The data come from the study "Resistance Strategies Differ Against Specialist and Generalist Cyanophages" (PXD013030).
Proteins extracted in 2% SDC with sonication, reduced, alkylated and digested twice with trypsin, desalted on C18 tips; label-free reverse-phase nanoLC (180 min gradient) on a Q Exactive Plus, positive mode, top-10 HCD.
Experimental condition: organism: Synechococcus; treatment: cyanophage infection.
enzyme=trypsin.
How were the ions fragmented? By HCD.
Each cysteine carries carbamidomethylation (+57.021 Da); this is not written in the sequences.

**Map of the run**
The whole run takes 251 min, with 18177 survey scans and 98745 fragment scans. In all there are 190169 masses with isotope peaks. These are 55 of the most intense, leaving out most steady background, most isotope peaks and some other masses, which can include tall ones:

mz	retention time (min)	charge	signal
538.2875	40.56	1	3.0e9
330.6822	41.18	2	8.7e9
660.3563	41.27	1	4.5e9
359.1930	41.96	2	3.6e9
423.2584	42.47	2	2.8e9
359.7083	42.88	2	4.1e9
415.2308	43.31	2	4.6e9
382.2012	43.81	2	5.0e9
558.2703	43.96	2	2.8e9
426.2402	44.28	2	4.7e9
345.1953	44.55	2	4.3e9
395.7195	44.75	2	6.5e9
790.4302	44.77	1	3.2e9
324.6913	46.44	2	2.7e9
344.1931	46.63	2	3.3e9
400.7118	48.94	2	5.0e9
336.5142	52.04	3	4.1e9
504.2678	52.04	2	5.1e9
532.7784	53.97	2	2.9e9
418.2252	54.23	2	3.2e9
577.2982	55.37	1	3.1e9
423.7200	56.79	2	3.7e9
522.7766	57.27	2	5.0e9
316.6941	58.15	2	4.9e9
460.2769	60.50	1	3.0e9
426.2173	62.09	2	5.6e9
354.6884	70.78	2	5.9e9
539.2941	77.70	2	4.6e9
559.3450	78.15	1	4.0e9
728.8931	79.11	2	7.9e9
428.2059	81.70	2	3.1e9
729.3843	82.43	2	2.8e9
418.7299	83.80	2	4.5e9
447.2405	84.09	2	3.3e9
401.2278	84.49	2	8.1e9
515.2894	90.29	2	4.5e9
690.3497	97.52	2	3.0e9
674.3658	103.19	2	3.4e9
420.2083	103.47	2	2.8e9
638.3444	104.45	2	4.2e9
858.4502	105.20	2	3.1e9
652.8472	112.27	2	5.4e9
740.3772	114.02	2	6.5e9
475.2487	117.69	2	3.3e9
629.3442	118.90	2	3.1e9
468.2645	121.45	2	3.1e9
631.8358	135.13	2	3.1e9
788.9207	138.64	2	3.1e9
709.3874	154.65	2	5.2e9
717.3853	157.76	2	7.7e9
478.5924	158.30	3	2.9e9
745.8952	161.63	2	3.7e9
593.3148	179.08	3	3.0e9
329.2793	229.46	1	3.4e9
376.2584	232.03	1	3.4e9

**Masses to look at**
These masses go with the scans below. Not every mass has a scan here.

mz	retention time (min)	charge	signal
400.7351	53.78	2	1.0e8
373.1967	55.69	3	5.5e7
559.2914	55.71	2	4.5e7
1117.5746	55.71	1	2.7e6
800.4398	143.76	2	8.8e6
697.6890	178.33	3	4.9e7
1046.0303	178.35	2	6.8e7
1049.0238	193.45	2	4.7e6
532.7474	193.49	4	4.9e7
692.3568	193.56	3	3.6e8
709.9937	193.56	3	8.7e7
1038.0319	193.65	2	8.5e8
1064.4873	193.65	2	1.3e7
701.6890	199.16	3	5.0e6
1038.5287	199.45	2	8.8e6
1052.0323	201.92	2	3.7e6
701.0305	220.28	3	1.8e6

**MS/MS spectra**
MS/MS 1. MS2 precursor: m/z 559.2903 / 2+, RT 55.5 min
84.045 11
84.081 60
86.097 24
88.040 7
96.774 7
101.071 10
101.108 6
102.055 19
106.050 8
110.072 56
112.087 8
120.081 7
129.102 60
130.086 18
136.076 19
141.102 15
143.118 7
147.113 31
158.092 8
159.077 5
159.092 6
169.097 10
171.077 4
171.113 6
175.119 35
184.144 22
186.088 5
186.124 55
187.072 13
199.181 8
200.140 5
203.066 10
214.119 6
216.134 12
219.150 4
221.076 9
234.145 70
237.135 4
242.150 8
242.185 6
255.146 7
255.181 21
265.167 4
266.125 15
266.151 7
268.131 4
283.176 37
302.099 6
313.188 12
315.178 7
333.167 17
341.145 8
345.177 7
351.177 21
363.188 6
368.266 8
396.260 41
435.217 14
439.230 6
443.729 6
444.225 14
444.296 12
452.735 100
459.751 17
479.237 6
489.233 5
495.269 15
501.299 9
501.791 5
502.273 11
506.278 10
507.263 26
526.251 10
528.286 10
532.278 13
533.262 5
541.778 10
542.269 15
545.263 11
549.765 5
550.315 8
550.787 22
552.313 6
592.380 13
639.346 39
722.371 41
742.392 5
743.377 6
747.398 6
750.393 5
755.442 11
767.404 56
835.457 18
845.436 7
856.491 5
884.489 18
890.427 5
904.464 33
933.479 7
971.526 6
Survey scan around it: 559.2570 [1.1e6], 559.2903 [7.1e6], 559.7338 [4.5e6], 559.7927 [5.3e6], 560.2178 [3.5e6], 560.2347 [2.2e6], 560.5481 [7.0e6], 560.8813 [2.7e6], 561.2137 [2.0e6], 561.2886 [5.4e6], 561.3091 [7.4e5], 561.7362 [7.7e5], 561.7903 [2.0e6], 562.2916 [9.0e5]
Top candidate: NVHQSLTYR
Confidence: very high
Other contenders: none
Labelled peaks:
84.045,immonium Q-17
86.097,immonium L/I
101.071,immonium Q
110.072,immonium H
112.087,immonium R-17
136.076,immonium Y
158.092,y1-17
175.119,y1
186.124,a2
214.119,b2
333.167,b3-18
351.177,b3
439.230,y3
443.729,y7-18^2+
444.225,y7-17^2+
452.735,y7^2+
479.237,b4
502.273,y8^2+
552.313,y4
639.346,y5
767.404,y6
904.464,y7

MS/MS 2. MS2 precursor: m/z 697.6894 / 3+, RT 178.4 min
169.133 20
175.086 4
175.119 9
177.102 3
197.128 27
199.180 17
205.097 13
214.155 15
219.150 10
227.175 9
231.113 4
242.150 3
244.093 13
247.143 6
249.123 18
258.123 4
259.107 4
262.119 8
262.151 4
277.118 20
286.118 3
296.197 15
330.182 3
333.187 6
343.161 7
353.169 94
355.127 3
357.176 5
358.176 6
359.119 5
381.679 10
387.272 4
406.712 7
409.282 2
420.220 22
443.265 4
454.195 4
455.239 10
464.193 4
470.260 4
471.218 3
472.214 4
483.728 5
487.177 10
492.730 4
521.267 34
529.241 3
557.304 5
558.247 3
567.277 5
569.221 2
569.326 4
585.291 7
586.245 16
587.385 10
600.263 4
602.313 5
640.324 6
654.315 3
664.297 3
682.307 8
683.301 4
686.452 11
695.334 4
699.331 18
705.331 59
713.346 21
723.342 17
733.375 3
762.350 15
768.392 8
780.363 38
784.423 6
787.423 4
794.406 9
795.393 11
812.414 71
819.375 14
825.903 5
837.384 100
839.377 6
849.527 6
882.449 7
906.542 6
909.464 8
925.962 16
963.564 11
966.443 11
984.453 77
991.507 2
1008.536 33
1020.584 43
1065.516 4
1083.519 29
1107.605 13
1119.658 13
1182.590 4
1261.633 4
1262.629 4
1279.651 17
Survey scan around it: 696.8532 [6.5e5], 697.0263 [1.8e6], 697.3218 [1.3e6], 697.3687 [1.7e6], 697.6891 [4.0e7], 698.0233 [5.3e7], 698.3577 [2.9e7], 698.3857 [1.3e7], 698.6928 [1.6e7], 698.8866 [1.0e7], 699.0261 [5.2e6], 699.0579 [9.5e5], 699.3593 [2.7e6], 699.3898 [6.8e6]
Top candidate: LIDQDQVPVVFGGW[Oxidation]TSASR
Confidence: high
Other contenders: none
Labelled peaks:
169.133,int. VP-28
175.119,y1
177.102,int. FG-28
197.128,int. VP
199.180,a2
205.097,int. FG
219.150,int. VF-28
227.175,b2
244.093,int. DQ
247.143,int. VF
262.119,int. FGG
262.151,y2
296.197,int. VPV
333.187,y3
343.161,int. DQV
353.169,y6-18^2+
357.176,int. IDQ
359.119,int. DQD
381.679,y7-18^2+
420.220,y4
443.265,int. PVVF
464.193,int. FGGW[Oxidation]
470.260,b4
471.218,int. QDQV
483.728,y9-18^2+
487.177,int. DQDQ
492.730,y9^2+
521.267,y5
557.304,int. PVVFGG
567.277,b5-18
585.291,b5
640.324,y12^2+
695.334,b6-18
705.331,y6-18
713.346,b6
723.342,y6
762.350,y7-18
780.363,y7
784.423,a7
794.406,b7-18
795.393,b7-17
812.414,b7
819.375,y8-18
837.384,y8
909.464,b8
966.443,y9-18
984.453,y9
991.507,b9-17
1008.536,b9
1065.516,y10-18
1083.519,y10
1107.605,b10
1182.590,y11
1261.633,y12-18
1262.629,y12-18 13C
1279.651,y12

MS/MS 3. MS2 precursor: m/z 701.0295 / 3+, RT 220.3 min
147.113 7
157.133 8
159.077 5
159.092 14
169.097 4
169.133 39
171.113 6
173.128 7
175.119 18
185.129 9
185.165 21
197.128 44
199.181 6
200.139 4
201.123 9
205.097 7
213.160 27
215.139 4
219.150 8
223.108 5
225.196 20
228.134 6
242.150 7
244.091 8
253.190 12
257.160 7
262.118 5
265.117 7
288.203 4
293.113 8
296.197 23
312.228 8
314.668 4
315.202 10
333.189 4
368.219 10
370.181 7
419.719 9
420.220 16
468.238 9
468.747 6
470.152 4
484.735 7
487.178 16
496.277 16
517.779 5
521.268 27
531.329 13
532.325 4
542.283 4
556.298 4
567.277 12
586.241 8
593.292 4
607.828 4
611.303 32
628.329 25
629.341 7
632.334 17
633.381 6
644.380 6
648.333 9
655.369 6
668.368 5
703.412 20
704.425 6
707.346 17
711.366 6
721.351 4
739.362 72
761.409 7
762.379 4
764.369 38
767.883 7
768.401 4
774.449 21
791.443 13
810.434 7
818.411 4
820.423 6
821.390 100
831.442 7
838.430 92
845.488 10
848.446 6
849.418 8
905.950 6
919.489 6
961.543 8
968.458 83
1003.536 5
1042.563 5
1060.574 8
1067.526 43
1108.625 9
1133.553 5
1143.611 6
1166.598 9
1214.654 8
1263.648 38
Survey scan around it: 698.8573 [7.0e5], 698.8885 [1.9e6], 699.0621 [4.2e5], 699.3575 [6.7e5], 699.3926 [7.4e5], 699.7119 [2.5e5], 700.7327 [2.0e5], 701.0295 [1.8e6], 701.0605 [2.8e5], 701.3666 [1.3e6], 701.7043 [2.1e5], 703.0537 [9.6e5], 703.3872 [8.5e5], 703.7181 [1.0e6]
Relative to scan 2, the neutral mass is about 10.02 Da heavier. Shared peaks include that scan's y1, y3, y4 and y5.
Top candidate: [Delta:H(2)C(2)]-LIDQDQVPVVFGGWTSASR
Confidence: moderate
Other contenders: none
Labelled peaks:
159.077,int. SA
159.092,immonium W
169.133,int. VP-28
175.119,y1
197.128,int. VP
200.139,int. QV-28
205.097,int. FG
225.196,a2
228.134,int. QV
244.091,int. DQ
253.190,b2
262.118,int. FGG
296.197,int. VPV
333.189,y3
368.219,b3
420.220,y4
484.735,y9^2+
487.178,int. DQDQ
496.277,b4
521.268,y5
593.292,b5-18
611.303,b5
632.334,y12^2+
707.346,y6
711.366,a6
721.351,b6-18
739.362,b6
764.369,y7
810.434,a7
820.423,b7-18
821.390,y8
838.430,b7
968.458,y9
1067.526,y10
1166.598,y11
1263.648,y12

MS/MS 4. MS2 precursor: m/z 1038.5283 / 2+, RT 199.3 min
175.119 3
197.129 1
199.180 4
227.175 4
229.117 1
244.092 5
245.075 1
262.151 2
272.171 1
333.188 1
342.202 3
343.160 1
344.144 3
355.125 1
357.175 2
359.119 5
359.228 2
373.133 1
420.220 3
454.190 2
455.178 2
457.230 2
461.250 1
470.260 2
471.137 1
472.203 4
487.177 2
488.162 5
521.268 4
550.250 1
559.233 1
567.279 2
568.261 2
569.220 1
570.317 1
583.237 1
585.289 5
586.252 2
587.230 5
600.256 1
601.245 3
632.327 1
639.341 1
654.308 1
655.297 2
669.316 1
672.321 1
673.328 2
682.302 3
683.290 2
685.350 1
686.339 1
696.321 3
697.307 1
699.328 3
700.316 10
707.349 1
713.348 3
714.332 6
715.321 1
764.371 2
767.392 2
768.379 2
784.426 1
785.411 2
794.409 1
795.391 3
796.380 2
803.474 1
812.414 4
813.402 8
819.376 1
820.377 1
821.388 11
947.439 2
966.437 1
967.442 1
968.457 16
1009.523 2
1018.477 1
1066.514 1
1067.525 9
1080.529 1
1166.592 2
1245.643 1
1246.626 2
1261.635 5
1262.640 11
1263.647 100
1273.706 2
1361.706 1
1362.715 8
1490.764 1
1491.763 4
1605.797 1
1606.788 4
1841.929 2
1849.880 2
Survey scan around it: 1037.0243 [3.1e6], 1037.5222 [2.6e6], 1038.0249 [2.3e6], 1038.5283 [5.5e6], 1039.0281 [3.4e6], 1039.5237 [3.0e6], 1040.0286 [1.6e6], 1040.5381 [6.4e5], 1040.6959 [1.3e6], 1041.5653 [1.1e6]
Against scan 2, the neutral mass is about 15.00 Da lighter. Recurring here: scan 2's b2, b4, b5, y1, y2, y3, y4 and y5.
Top candidate: LIDQDQ[Deamidated]VPVVFGGWTSASR
Confidence: high
Other contenders: none
Labelled peaks:
175.119,y1
197.129,int. VP
199.180,a2
227.175,b2
229.117,int. ID
244.092,int. DQ
245.075,int. DQ[Deamidated]
262.151,y2
333.188,y3
342.202,b3
344.144,int. DQ[Deamidated]V
357.175,int. IDQ
359.119,int. DQD
373.133,int. QDQ[Deamidated]
420.220,y4
470.260,b4
472.203,int. IDQD
488.162,int. DQDQ[Deamidated]
521.268,y5
567.279,b5-18
568.261,b5-17
585.289,b5
632.327,y12^2+
686.339,a6
696.321,b6-18
697.307,b6-17
707.349,y6
714.332,b6
764.371,y7
795.391,b7-18
796.380,b7-17
813.402,b7
821.388,y8
968.457,y9
1009.523,b9
1067.525,y10
1166.592,y11
1245.643,y12-18
1246.626,y12-17
1263.647,y12
1362.715,y13
1491.763,y14
1606.788,y15
1849.880,y17

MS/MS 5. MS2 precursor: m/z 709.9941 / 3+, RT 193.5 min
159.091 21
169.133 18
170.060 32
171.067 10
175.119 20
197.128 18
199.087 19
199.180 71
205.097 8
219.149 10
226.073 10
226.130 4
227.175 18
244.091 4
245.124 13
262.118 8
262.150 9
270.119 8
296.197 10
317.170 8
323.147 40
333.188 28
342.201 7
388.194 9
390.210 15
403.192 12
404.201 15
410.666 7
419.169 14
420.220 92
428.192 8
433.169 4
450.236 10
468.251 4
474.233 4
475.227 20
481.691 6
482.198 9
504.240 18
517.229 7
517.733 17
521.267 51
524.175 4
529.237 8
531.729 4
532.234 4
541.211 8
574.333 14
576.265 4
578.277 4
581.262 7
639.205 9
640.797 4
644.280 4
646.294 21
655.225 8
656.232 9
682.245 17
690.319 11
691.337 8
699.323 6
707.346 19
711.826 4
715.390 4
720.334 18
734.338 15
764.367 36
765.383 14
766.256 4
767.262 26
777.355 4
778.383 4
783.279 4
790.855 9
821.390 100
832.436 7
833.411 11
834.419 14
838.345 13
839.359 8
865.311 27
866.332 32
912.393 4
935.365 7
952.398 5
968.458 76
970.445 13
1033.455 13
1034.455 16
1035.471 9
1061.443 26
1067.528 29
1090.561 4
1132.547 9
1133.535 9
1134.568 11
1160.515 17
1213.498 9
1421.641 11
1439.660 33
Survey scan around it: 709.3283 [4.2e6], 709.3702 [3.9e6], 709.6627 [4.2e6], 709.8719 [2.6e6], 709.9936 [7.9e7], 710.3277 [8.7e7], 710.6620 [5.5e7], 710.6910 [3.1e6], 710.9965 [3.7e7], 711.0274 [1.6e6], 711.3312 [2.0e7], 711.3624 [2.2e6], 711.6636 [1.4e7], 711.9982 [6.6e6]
Against scan 2, the neutral mass is about 36.91 Da heavier. The peaks in common include that scan's b2, y1, y2, y3, y4 and y5.
Top candidate: LIDQDQVPVVFGGWTSASR, carrying an iron(III) ion in place of three protons (+52.911 Da) at an undetermined site
Confidence: high
Other contenders: none
Labelled peaks:
159.091,immonium W
169.133,int. VP-28
175.119,y1
197.128,int. VP
199.180,a2
205.097,int. FG
227.175,b2
244.091,int. DQ
245.124,y2-17
262.118,int. FGG
262.150,y2
296.197,int. VPV
333.188,y3
342.201,b3
403.192,y4-17
420.220,y4
504.240,y5-17
521.267,y5
690.319,y6-17
707.346,y6
764.367,y7
766.256,b6
821.390,y8
968.458,y9
1033.455,a9
1034.455,a9 13C
1061.443,b9
1067.528,y10
1160.515,b10

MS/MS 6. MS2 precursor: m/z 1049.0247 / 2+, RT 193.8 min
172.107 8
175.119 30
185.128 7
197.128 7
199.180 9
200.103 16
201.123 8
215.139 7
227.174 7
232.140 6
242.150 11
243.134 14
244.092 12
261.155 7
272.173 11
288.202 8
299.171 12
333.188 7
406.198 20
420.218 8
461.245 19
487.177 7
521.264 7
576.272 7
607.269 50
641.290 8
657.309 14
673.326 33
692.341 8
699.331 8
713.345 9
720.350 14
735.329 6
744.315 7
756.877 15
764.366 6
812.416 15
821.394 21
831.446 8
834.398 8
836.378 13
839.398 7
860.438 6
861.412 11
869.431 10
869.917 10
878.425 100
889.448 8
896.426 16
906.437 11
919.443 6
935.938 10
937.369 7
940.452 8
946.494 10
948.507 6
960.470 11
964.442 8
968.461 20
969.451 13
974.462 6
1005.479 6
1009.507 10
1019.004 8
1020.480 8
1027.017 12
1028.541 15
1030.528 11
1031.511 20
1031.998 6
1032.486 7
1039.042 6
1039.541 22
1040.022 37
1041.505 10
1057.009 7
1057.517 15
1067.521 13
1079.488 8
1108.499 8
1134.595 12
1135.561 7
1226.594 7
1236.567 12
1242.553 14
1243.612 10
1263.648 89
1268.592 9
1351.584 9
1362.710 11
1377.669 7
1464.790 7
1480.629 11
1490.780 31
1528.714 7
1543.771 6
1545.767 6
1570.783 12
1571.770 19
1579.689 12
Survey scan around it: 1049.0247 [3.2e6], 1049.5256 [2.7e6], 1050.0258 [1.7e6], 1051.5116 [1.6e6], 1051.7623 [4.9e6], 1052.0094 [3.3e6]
Relative to scan 2, the neutral mass is about 5.99 Da heavier. Recurring here: scan 2's b2, y1, y3, y4 and y5.
Top candidate: LIDQDQVPVVFGGWTSASR and a sodium ion in place of a proton (+21.982 Da), position not fixed by the fragments
Confidence: high
Other contenders: none
Labelled peaks:
175.119,y1
199.180,a2
227.174,b2
333.188,y3
420.218,y4
521.264,y5
607.269,b5
735.329,b6
764.366,y7
821.394,y8
834.398,b7
935.938,y17^2+
968.461,y9
1030.528,b9
1040.022,p-18^2+
1067.521,y10
1263.648,y12
1362.710,y13
1490.780,y14

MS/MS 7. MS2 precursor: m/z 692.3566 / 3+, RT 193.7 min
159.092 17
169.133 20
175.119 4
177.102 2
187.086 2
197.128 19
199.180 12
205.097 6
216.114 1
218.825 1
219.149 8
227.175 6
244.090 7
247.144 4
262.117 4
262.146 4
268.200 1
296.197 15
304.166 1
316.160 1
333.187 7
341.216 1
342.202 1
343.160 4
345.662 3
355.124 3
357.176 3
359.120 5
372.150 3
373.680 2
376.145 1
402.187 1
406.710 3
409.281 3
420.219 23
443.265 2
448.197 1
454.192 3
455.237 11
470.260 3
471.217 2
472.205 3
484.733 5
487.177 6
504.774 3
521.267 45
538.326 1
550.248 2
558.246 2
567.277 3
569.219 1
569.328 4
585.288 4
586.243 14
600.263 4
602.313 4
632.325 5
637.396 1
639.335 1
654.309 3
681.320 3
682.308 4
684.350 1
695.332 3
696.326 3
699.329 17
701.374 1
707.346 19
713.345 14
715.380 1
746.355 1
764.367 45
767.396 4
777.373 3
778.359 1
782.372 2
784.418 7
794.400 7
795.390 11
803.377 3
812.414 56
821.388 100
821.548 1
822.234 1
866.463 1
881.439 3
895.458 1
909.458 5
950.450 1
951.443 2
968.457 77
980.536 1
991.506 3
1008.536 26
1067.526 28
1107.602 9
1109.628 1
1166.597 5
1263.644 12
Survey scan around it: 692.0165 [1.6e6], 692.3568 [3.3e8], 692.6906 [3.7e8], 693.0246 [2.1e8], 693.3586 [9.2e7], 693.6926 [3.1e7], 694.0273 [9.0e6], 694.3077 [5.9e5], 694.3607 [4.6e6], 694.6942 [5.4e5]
Compared with scan 4, this peptide measures about 0.99 Da lighter. The peaks in common include scan 4's y6, y7, y8, y9, y10, y11, y12 and y12^2+. Shifted by that mass: that scan's b6 to 713.345, b7 to 812.414, b9 to 1008.536.
Top candidate: LIDQDQVPVVFGGWTSASR
Confidence: very high
Other contenders: none
Labelled peaks:
159.092,immonium W
169.133,int. VP-28
175.119,y1
177.102,int. FG-28
197.128,int. VP
199.180,a2
205.097,int. FG
219.149,int. VF-28
227.175,b2
244.090,int. DQ
247.144,int. VF
262.117,int. FGG
296.197,int. VPV
304.166,int. VFG
316.160,y3-17
333.187,y3
342.202,b3
343.160,int. DQV
345.662,y6-17^2+
357.176,int. IDQ
359.120,int. DQD
372.150,int. QDQ
373.680,y7-18^2+
420.219,y4
443.265,int. PVVF
448.197,int. FGGW
470.260,b4
471.217,int. QDQV
472.205,int. IDQD
484.733,y9^2+
487.177,int. DQDQ
521.267,y5
567.277,b5-18
585.288,b5
632.325,y12^2+
695.332,b6-18
696.326,b6-17
707.346,y6
713.345,b6
746.355,y7-18
764.367,y7
784.418,a7
794.400,b7-18
795.390,b7-17
803.377,y8-18
812.414,b7
821.388,y8
909.458,b8
950.450,y9-18
968.457,y9
980.536,a9
991.506,b9-17
1008.536,b9
1067.526,y10
1107.602,b10
1166.597,y11
1263.644,y12

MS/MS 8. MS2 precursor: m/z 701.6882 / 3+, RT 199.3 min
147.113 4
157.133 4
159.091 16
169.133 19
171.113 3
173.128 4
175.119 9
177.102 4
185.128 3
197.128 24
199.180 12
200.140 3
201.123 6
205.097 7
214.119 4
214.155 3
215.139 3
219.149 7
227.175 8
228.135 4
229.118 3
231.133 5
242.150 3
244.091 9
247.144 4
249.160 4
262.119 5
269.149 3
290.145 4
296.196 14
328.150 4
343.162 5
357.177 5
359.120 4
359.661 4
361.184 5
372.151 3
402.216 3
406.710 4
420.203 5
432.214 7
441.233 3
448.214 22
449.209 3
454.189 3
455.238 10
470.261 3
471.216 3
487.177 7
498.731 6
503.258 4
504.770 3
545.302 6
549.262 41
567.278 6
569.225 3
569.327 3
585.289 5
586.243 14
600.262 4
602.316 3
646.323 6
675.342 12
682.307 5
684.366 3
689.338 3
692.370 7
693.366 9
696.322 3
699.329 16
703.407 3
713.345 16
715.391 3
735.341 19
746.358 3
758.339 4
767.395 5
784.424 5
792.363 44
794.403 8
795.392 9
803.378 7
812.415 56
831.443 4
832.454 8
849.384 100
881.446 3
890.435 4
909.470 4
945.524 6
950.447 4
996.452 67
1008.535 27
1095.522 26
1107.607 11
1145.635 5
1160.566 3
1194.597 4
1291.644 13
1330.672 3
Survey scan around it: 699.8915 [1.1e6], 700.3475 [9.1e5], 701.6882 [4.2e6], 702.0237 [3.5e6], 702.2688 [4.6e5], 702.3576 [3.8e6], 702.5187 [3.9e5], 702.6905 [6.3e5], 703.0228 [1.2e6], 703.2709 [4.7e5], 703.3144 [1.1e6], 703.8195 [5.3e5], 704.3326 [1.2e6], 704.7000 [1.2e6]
Relative to scan 7, this peptide measures about 27.99 Da heavier. The peaks in common include scan 7's b4, b5, b6, b7, b8, b9, b10 and y1. Shifted by that mass: scan 7's y3 to 361.184, y4 to 448.214, y5 to 549.262, y6 to 735.341, y7 to 792.363.
Top candidate: LIDQDQVPVVFGGWTSAS[Formyl]R
Confidence: high
Other contenders: none
Labelled peaks:
159.091,immonium W
169.133,int. VP-28
175.119,y1
177.102,int. FG-28
197.128,int. VP
199.180,a2
200.140,int. QV-28
201.123,int. ID-28
205.097,int. FG
219.149,int. VF-28
227.175,b2
228.135,int. QV
229.118,int. ID
244.091,int. DQ
247.144,int. VF
262.119,int. FGG
290.145,y2
296.196,int. VPV
343.162,int. DQV
357.177,int. IDQ
359.120,int. DQD
359.661,y6-17^2+
361.184,y3
372.151,int. QDQ
448.214,y4
470.261,b4
487.177,int. DQDQ
498.731,y9^2+
549.262,y5
567.278,b5-18
585.289,b5
646.323,y12^2+
696.322,b6-17
713.345,b6
735.341,y6
784.424,a7
792.363,y7
794.403,b7-18
795.392,b7-17
812.415,b7
849.384,y8
909.470,b8
996.452,y9
1008.535,b9
1095.522,y10
1107.607,b10
1194.597,y11
1291.644,y12

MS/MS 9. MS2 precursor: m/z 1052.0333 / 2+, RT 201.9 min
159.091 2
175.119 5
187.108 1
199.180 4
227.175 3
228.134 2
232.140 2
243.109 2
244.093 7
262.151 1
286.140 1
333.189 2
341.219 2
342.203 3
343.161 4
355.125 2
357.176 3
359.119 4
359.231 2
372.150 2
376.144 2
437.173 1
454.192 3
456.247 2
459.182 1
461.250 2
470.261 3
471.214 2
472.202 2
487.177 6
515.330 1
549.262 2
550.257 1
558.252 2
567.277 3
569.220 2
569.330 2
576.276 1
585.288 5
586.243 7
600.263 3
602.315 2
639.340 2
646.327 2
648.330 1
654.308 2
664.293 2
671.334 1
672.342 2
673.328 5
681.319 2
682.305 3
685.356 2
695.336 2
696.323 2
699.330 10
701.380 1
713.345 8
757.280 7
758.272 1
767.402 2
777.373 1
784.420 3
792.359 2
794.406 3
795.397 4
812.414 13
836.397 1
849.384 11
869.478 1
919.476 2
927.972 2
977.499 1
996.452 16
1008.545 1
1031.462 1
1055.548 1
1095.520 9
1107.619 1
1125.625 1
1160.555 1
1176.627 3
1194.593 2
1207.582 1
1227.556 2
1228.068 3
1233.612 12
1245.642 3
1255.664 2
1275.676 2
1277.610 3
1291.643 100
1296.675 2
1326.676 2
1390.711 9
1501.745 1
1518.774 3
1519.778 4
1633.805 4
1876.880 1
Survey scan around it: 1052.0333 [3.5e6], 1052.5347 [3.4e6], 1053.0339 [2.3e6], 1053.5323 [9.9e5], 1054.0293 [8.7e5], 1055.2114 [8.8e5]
Same neutral mass as scan 8, in a different charge state, but 3 min later. A modification may sit on another residue here, which would move the fragments between the two sites. The peaks in common include scan 8's y5, y7, y8, y9, y10, y11, y12 and y12^2+.
Top candidate: LIDQDQVPVVFGGWTS[Formyl]ASR
Confidence: low
Other contenders: LIDQDQVPVVFGGWT[Formyl]SASR, very low
These differ only in where the modification sits.
Labelled peaks, assuming the first:
159.091,immonium W
175.119,y1
199.180,a2
227.175,b2
228.134,int. QV
244.093,int. DQ
262.151,y2
333.189,y3
342.203,b3
343.161,int. DQV
357.176,int. IDQ
359.119,int. DQD
372.150,int. QDQ
470.261,b4
472.202,int. IDQD
487.177,int. DQDQ
549.262,y5
567.277,b5-18
585.288,b5
646.327,y12^2+
685.356,a6
695.336,b6-18
696.323,b6-17
713.345,b6
784.420,a7
792.359,y7
794.406,b7-18
812.414,b7
849.384,y8
996.452,y9
1008.545,b9
1095.520,y10
1194.593,y11
1291.643,y12
1390.711,y13
1501.745,y14-17
1518.774,y14
1519.778,y14 13C
1633.805,y15
1876.880,y17

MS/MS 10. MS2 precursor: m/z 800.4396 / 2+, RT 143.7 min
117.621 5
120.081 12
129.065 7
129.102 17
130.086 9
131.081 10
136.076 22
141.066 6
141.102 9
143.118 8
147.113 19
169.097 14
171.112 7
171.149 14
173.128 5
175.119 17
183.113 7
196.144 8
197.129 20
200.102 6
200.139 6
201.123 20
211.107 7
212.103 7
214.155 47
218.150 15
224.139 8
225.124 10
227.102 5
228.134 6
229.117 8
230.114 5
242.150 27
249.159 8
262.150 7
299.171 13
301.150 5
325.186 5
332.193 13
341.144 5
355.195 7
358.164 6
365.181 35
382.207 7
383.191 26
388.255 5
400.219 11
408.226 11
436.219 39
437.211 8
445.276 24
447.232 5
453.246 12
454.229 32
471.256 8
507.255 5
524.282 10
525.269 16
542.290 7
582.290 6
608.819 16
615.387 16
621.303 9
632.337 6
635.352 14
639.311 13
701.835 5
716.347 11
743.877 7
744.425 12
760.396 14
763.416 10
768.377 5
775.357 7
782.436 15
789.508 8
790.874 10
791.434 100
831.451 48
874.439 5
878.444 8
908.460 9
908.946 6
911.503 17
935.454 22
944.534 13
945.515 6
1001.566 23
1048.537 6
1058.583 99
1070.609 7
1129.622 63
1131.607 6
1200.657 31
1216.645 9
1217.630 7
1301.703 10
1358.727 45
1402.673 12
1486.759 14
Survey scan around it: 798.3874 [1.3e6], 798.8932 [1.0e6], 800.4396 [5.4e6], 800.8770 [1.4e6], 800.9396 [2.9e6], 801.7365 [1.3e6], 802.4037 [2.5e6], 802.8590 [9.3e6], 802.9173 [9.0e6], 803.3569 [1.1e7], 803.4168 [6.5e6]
Top candidate: QLGTAAGGLSEGLGGIAK
Confidence: very high
Other contenders: none
Labelled peaks:
129.065,int. AG
129.102,y1-18
130.086,y1-17
143.118,int. LG-28
147.113,y1
171.112,int. LG
200.102,int. AAG
200.139,y2-18
201.123,y2-17
212.103,int. GTA-18
214.155,a2
218.150,y2
224.139,b2-18
225.124,b2-17
228.134,int. GGL
230.114,int. GTA
242.150,b2
299.171,b3
301.150,int. GTAA
382.207,b4-18
383.191,b4-17
388.255,y4
400.219,b4
445.276,y5
453.246,b5-18
454.229,b5-17
471.256,b5
524.282,b6-18
525.269,b6-17
542.290,b6
582.290,b7-17
615.387,y7
639.311,b8-17
744.425,y8
791.434,p-18^2+
831.451,y9
944.534,y10
1001.566,y11
1058.583,y12
1129.622,y13
1200.657,y14
1301.703,y15
1358.727,y16

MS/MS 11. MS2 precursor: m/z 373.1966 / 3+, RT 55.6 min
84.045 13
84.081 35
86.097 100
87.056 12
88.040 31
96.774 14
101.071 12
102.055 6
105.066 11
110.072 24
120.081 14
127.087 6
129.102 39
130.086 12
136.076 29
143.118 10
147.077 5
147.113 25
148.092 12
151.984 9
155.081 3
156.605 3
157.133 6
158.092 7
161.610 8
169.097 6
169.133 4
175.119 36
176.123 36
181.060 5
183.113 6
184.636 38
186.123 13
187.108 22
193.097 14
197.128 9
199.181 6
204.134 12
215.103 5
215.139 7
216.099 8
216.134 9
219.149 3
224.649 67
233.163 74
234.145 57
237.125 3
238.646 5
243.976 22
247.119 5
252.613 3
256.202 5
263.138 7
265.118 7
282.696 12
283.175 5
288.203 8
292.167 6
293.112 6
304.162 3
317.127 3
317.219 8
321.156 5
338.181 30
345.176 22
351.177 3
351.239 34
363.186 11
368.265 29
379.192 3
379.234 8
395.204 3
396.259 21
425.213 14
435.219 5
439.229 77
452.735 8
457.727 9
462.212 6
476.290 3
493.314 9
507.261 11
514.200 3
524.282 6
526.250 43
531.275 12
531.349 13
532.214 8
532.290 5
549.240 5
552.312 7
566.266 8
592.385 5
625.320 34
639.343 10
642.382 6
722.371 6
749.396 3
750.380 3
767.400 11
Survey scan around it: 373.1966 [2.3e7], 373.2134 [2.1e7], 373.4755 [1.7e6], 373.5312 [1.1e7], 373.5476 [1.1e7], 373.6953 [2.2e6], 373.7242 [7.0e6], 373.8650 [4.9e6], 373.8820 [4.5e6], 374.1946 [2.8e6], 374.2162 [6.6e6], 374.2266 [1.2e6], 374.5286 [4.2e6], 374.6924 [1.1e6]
Same neutral mass as scan 1, in a different charge state and at about the same time. Recurring here: scan 1's b3, y1, y3, y4, y5, y6 and y7^2+.
Top candidate: NVHQSLTYR
Confidence: very high
Other contenders: none
Labelled peaks:
84.045,immonium Q-17
86.097,immonium L/I
87.056,a1
101.071,immonium Q
110.072,immonium H
136.076,immonium Y
158.092,y1-17
175.119,y1
186.123,a2
321.156,y2-17
338.181,y2
351.177,b3
439.229,y3
452.735,y7^2+
462.212,b4-17
549.240,b5-17
552.312,y4
566.266,b5
639.343,y5
749.396,y6-18
750.380,y6-17
767.400,y6

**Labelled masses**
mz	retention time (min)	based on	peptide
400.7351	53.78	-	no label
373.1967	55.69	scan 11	NVHQSLTYR
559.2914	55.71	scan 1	NVHQSLTYR
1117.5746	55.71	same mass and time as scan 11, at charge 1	NVHQSLTYR
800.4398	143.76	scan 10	QLGTAAGGLSEGLGGIAK
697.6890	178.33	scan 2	LIDQDQVPVVFGGW[Oxidation]TSASR
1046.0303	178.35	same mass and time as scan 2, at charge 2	LIDQDQVPVVFGGW[Oxidation]TSASR
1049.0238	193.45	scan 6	LIDQDQVPVVFGGWTSASR with a sodium ion in place of a proton (+21.982 Da) (unlocalised)
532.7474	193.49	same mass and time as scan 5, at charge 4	LIDQDQVPVVFGGWTSASR + an iron(III) ion in place of three protons (+52.911 Da) (site open)
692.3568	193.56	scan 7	LIDQDQVPVVFGGWTSASR
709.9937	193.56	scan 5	LIDQDQVPVVFGGWTSASR and an iron(III) ion in place of three protons (+52.911 Da), position not fixed by the fragments
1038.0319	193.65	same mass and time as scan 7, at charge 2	LIDQDQVPVVFGGWTSASR
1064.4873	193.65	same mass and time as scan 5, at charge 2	LIDQDQVPVVFGGWTSASR with an iron(III) ion in place of three protons (+52.911 Da) (unlocalised)
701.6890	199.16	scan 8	LIDQDQVPVVFGGWTSAS[Formyl]R
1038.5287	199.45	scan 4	LIDQDQ[Deamidated]VPVVFGGWTSASR
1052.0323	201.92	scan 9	LIDQDQVPVVFGGWTS[Formyl]ASR (site uncertain)
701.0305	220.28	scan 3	[Delta:H(2)C(2)]-LIDQDQVPVVFGGWTSASR (uncertain)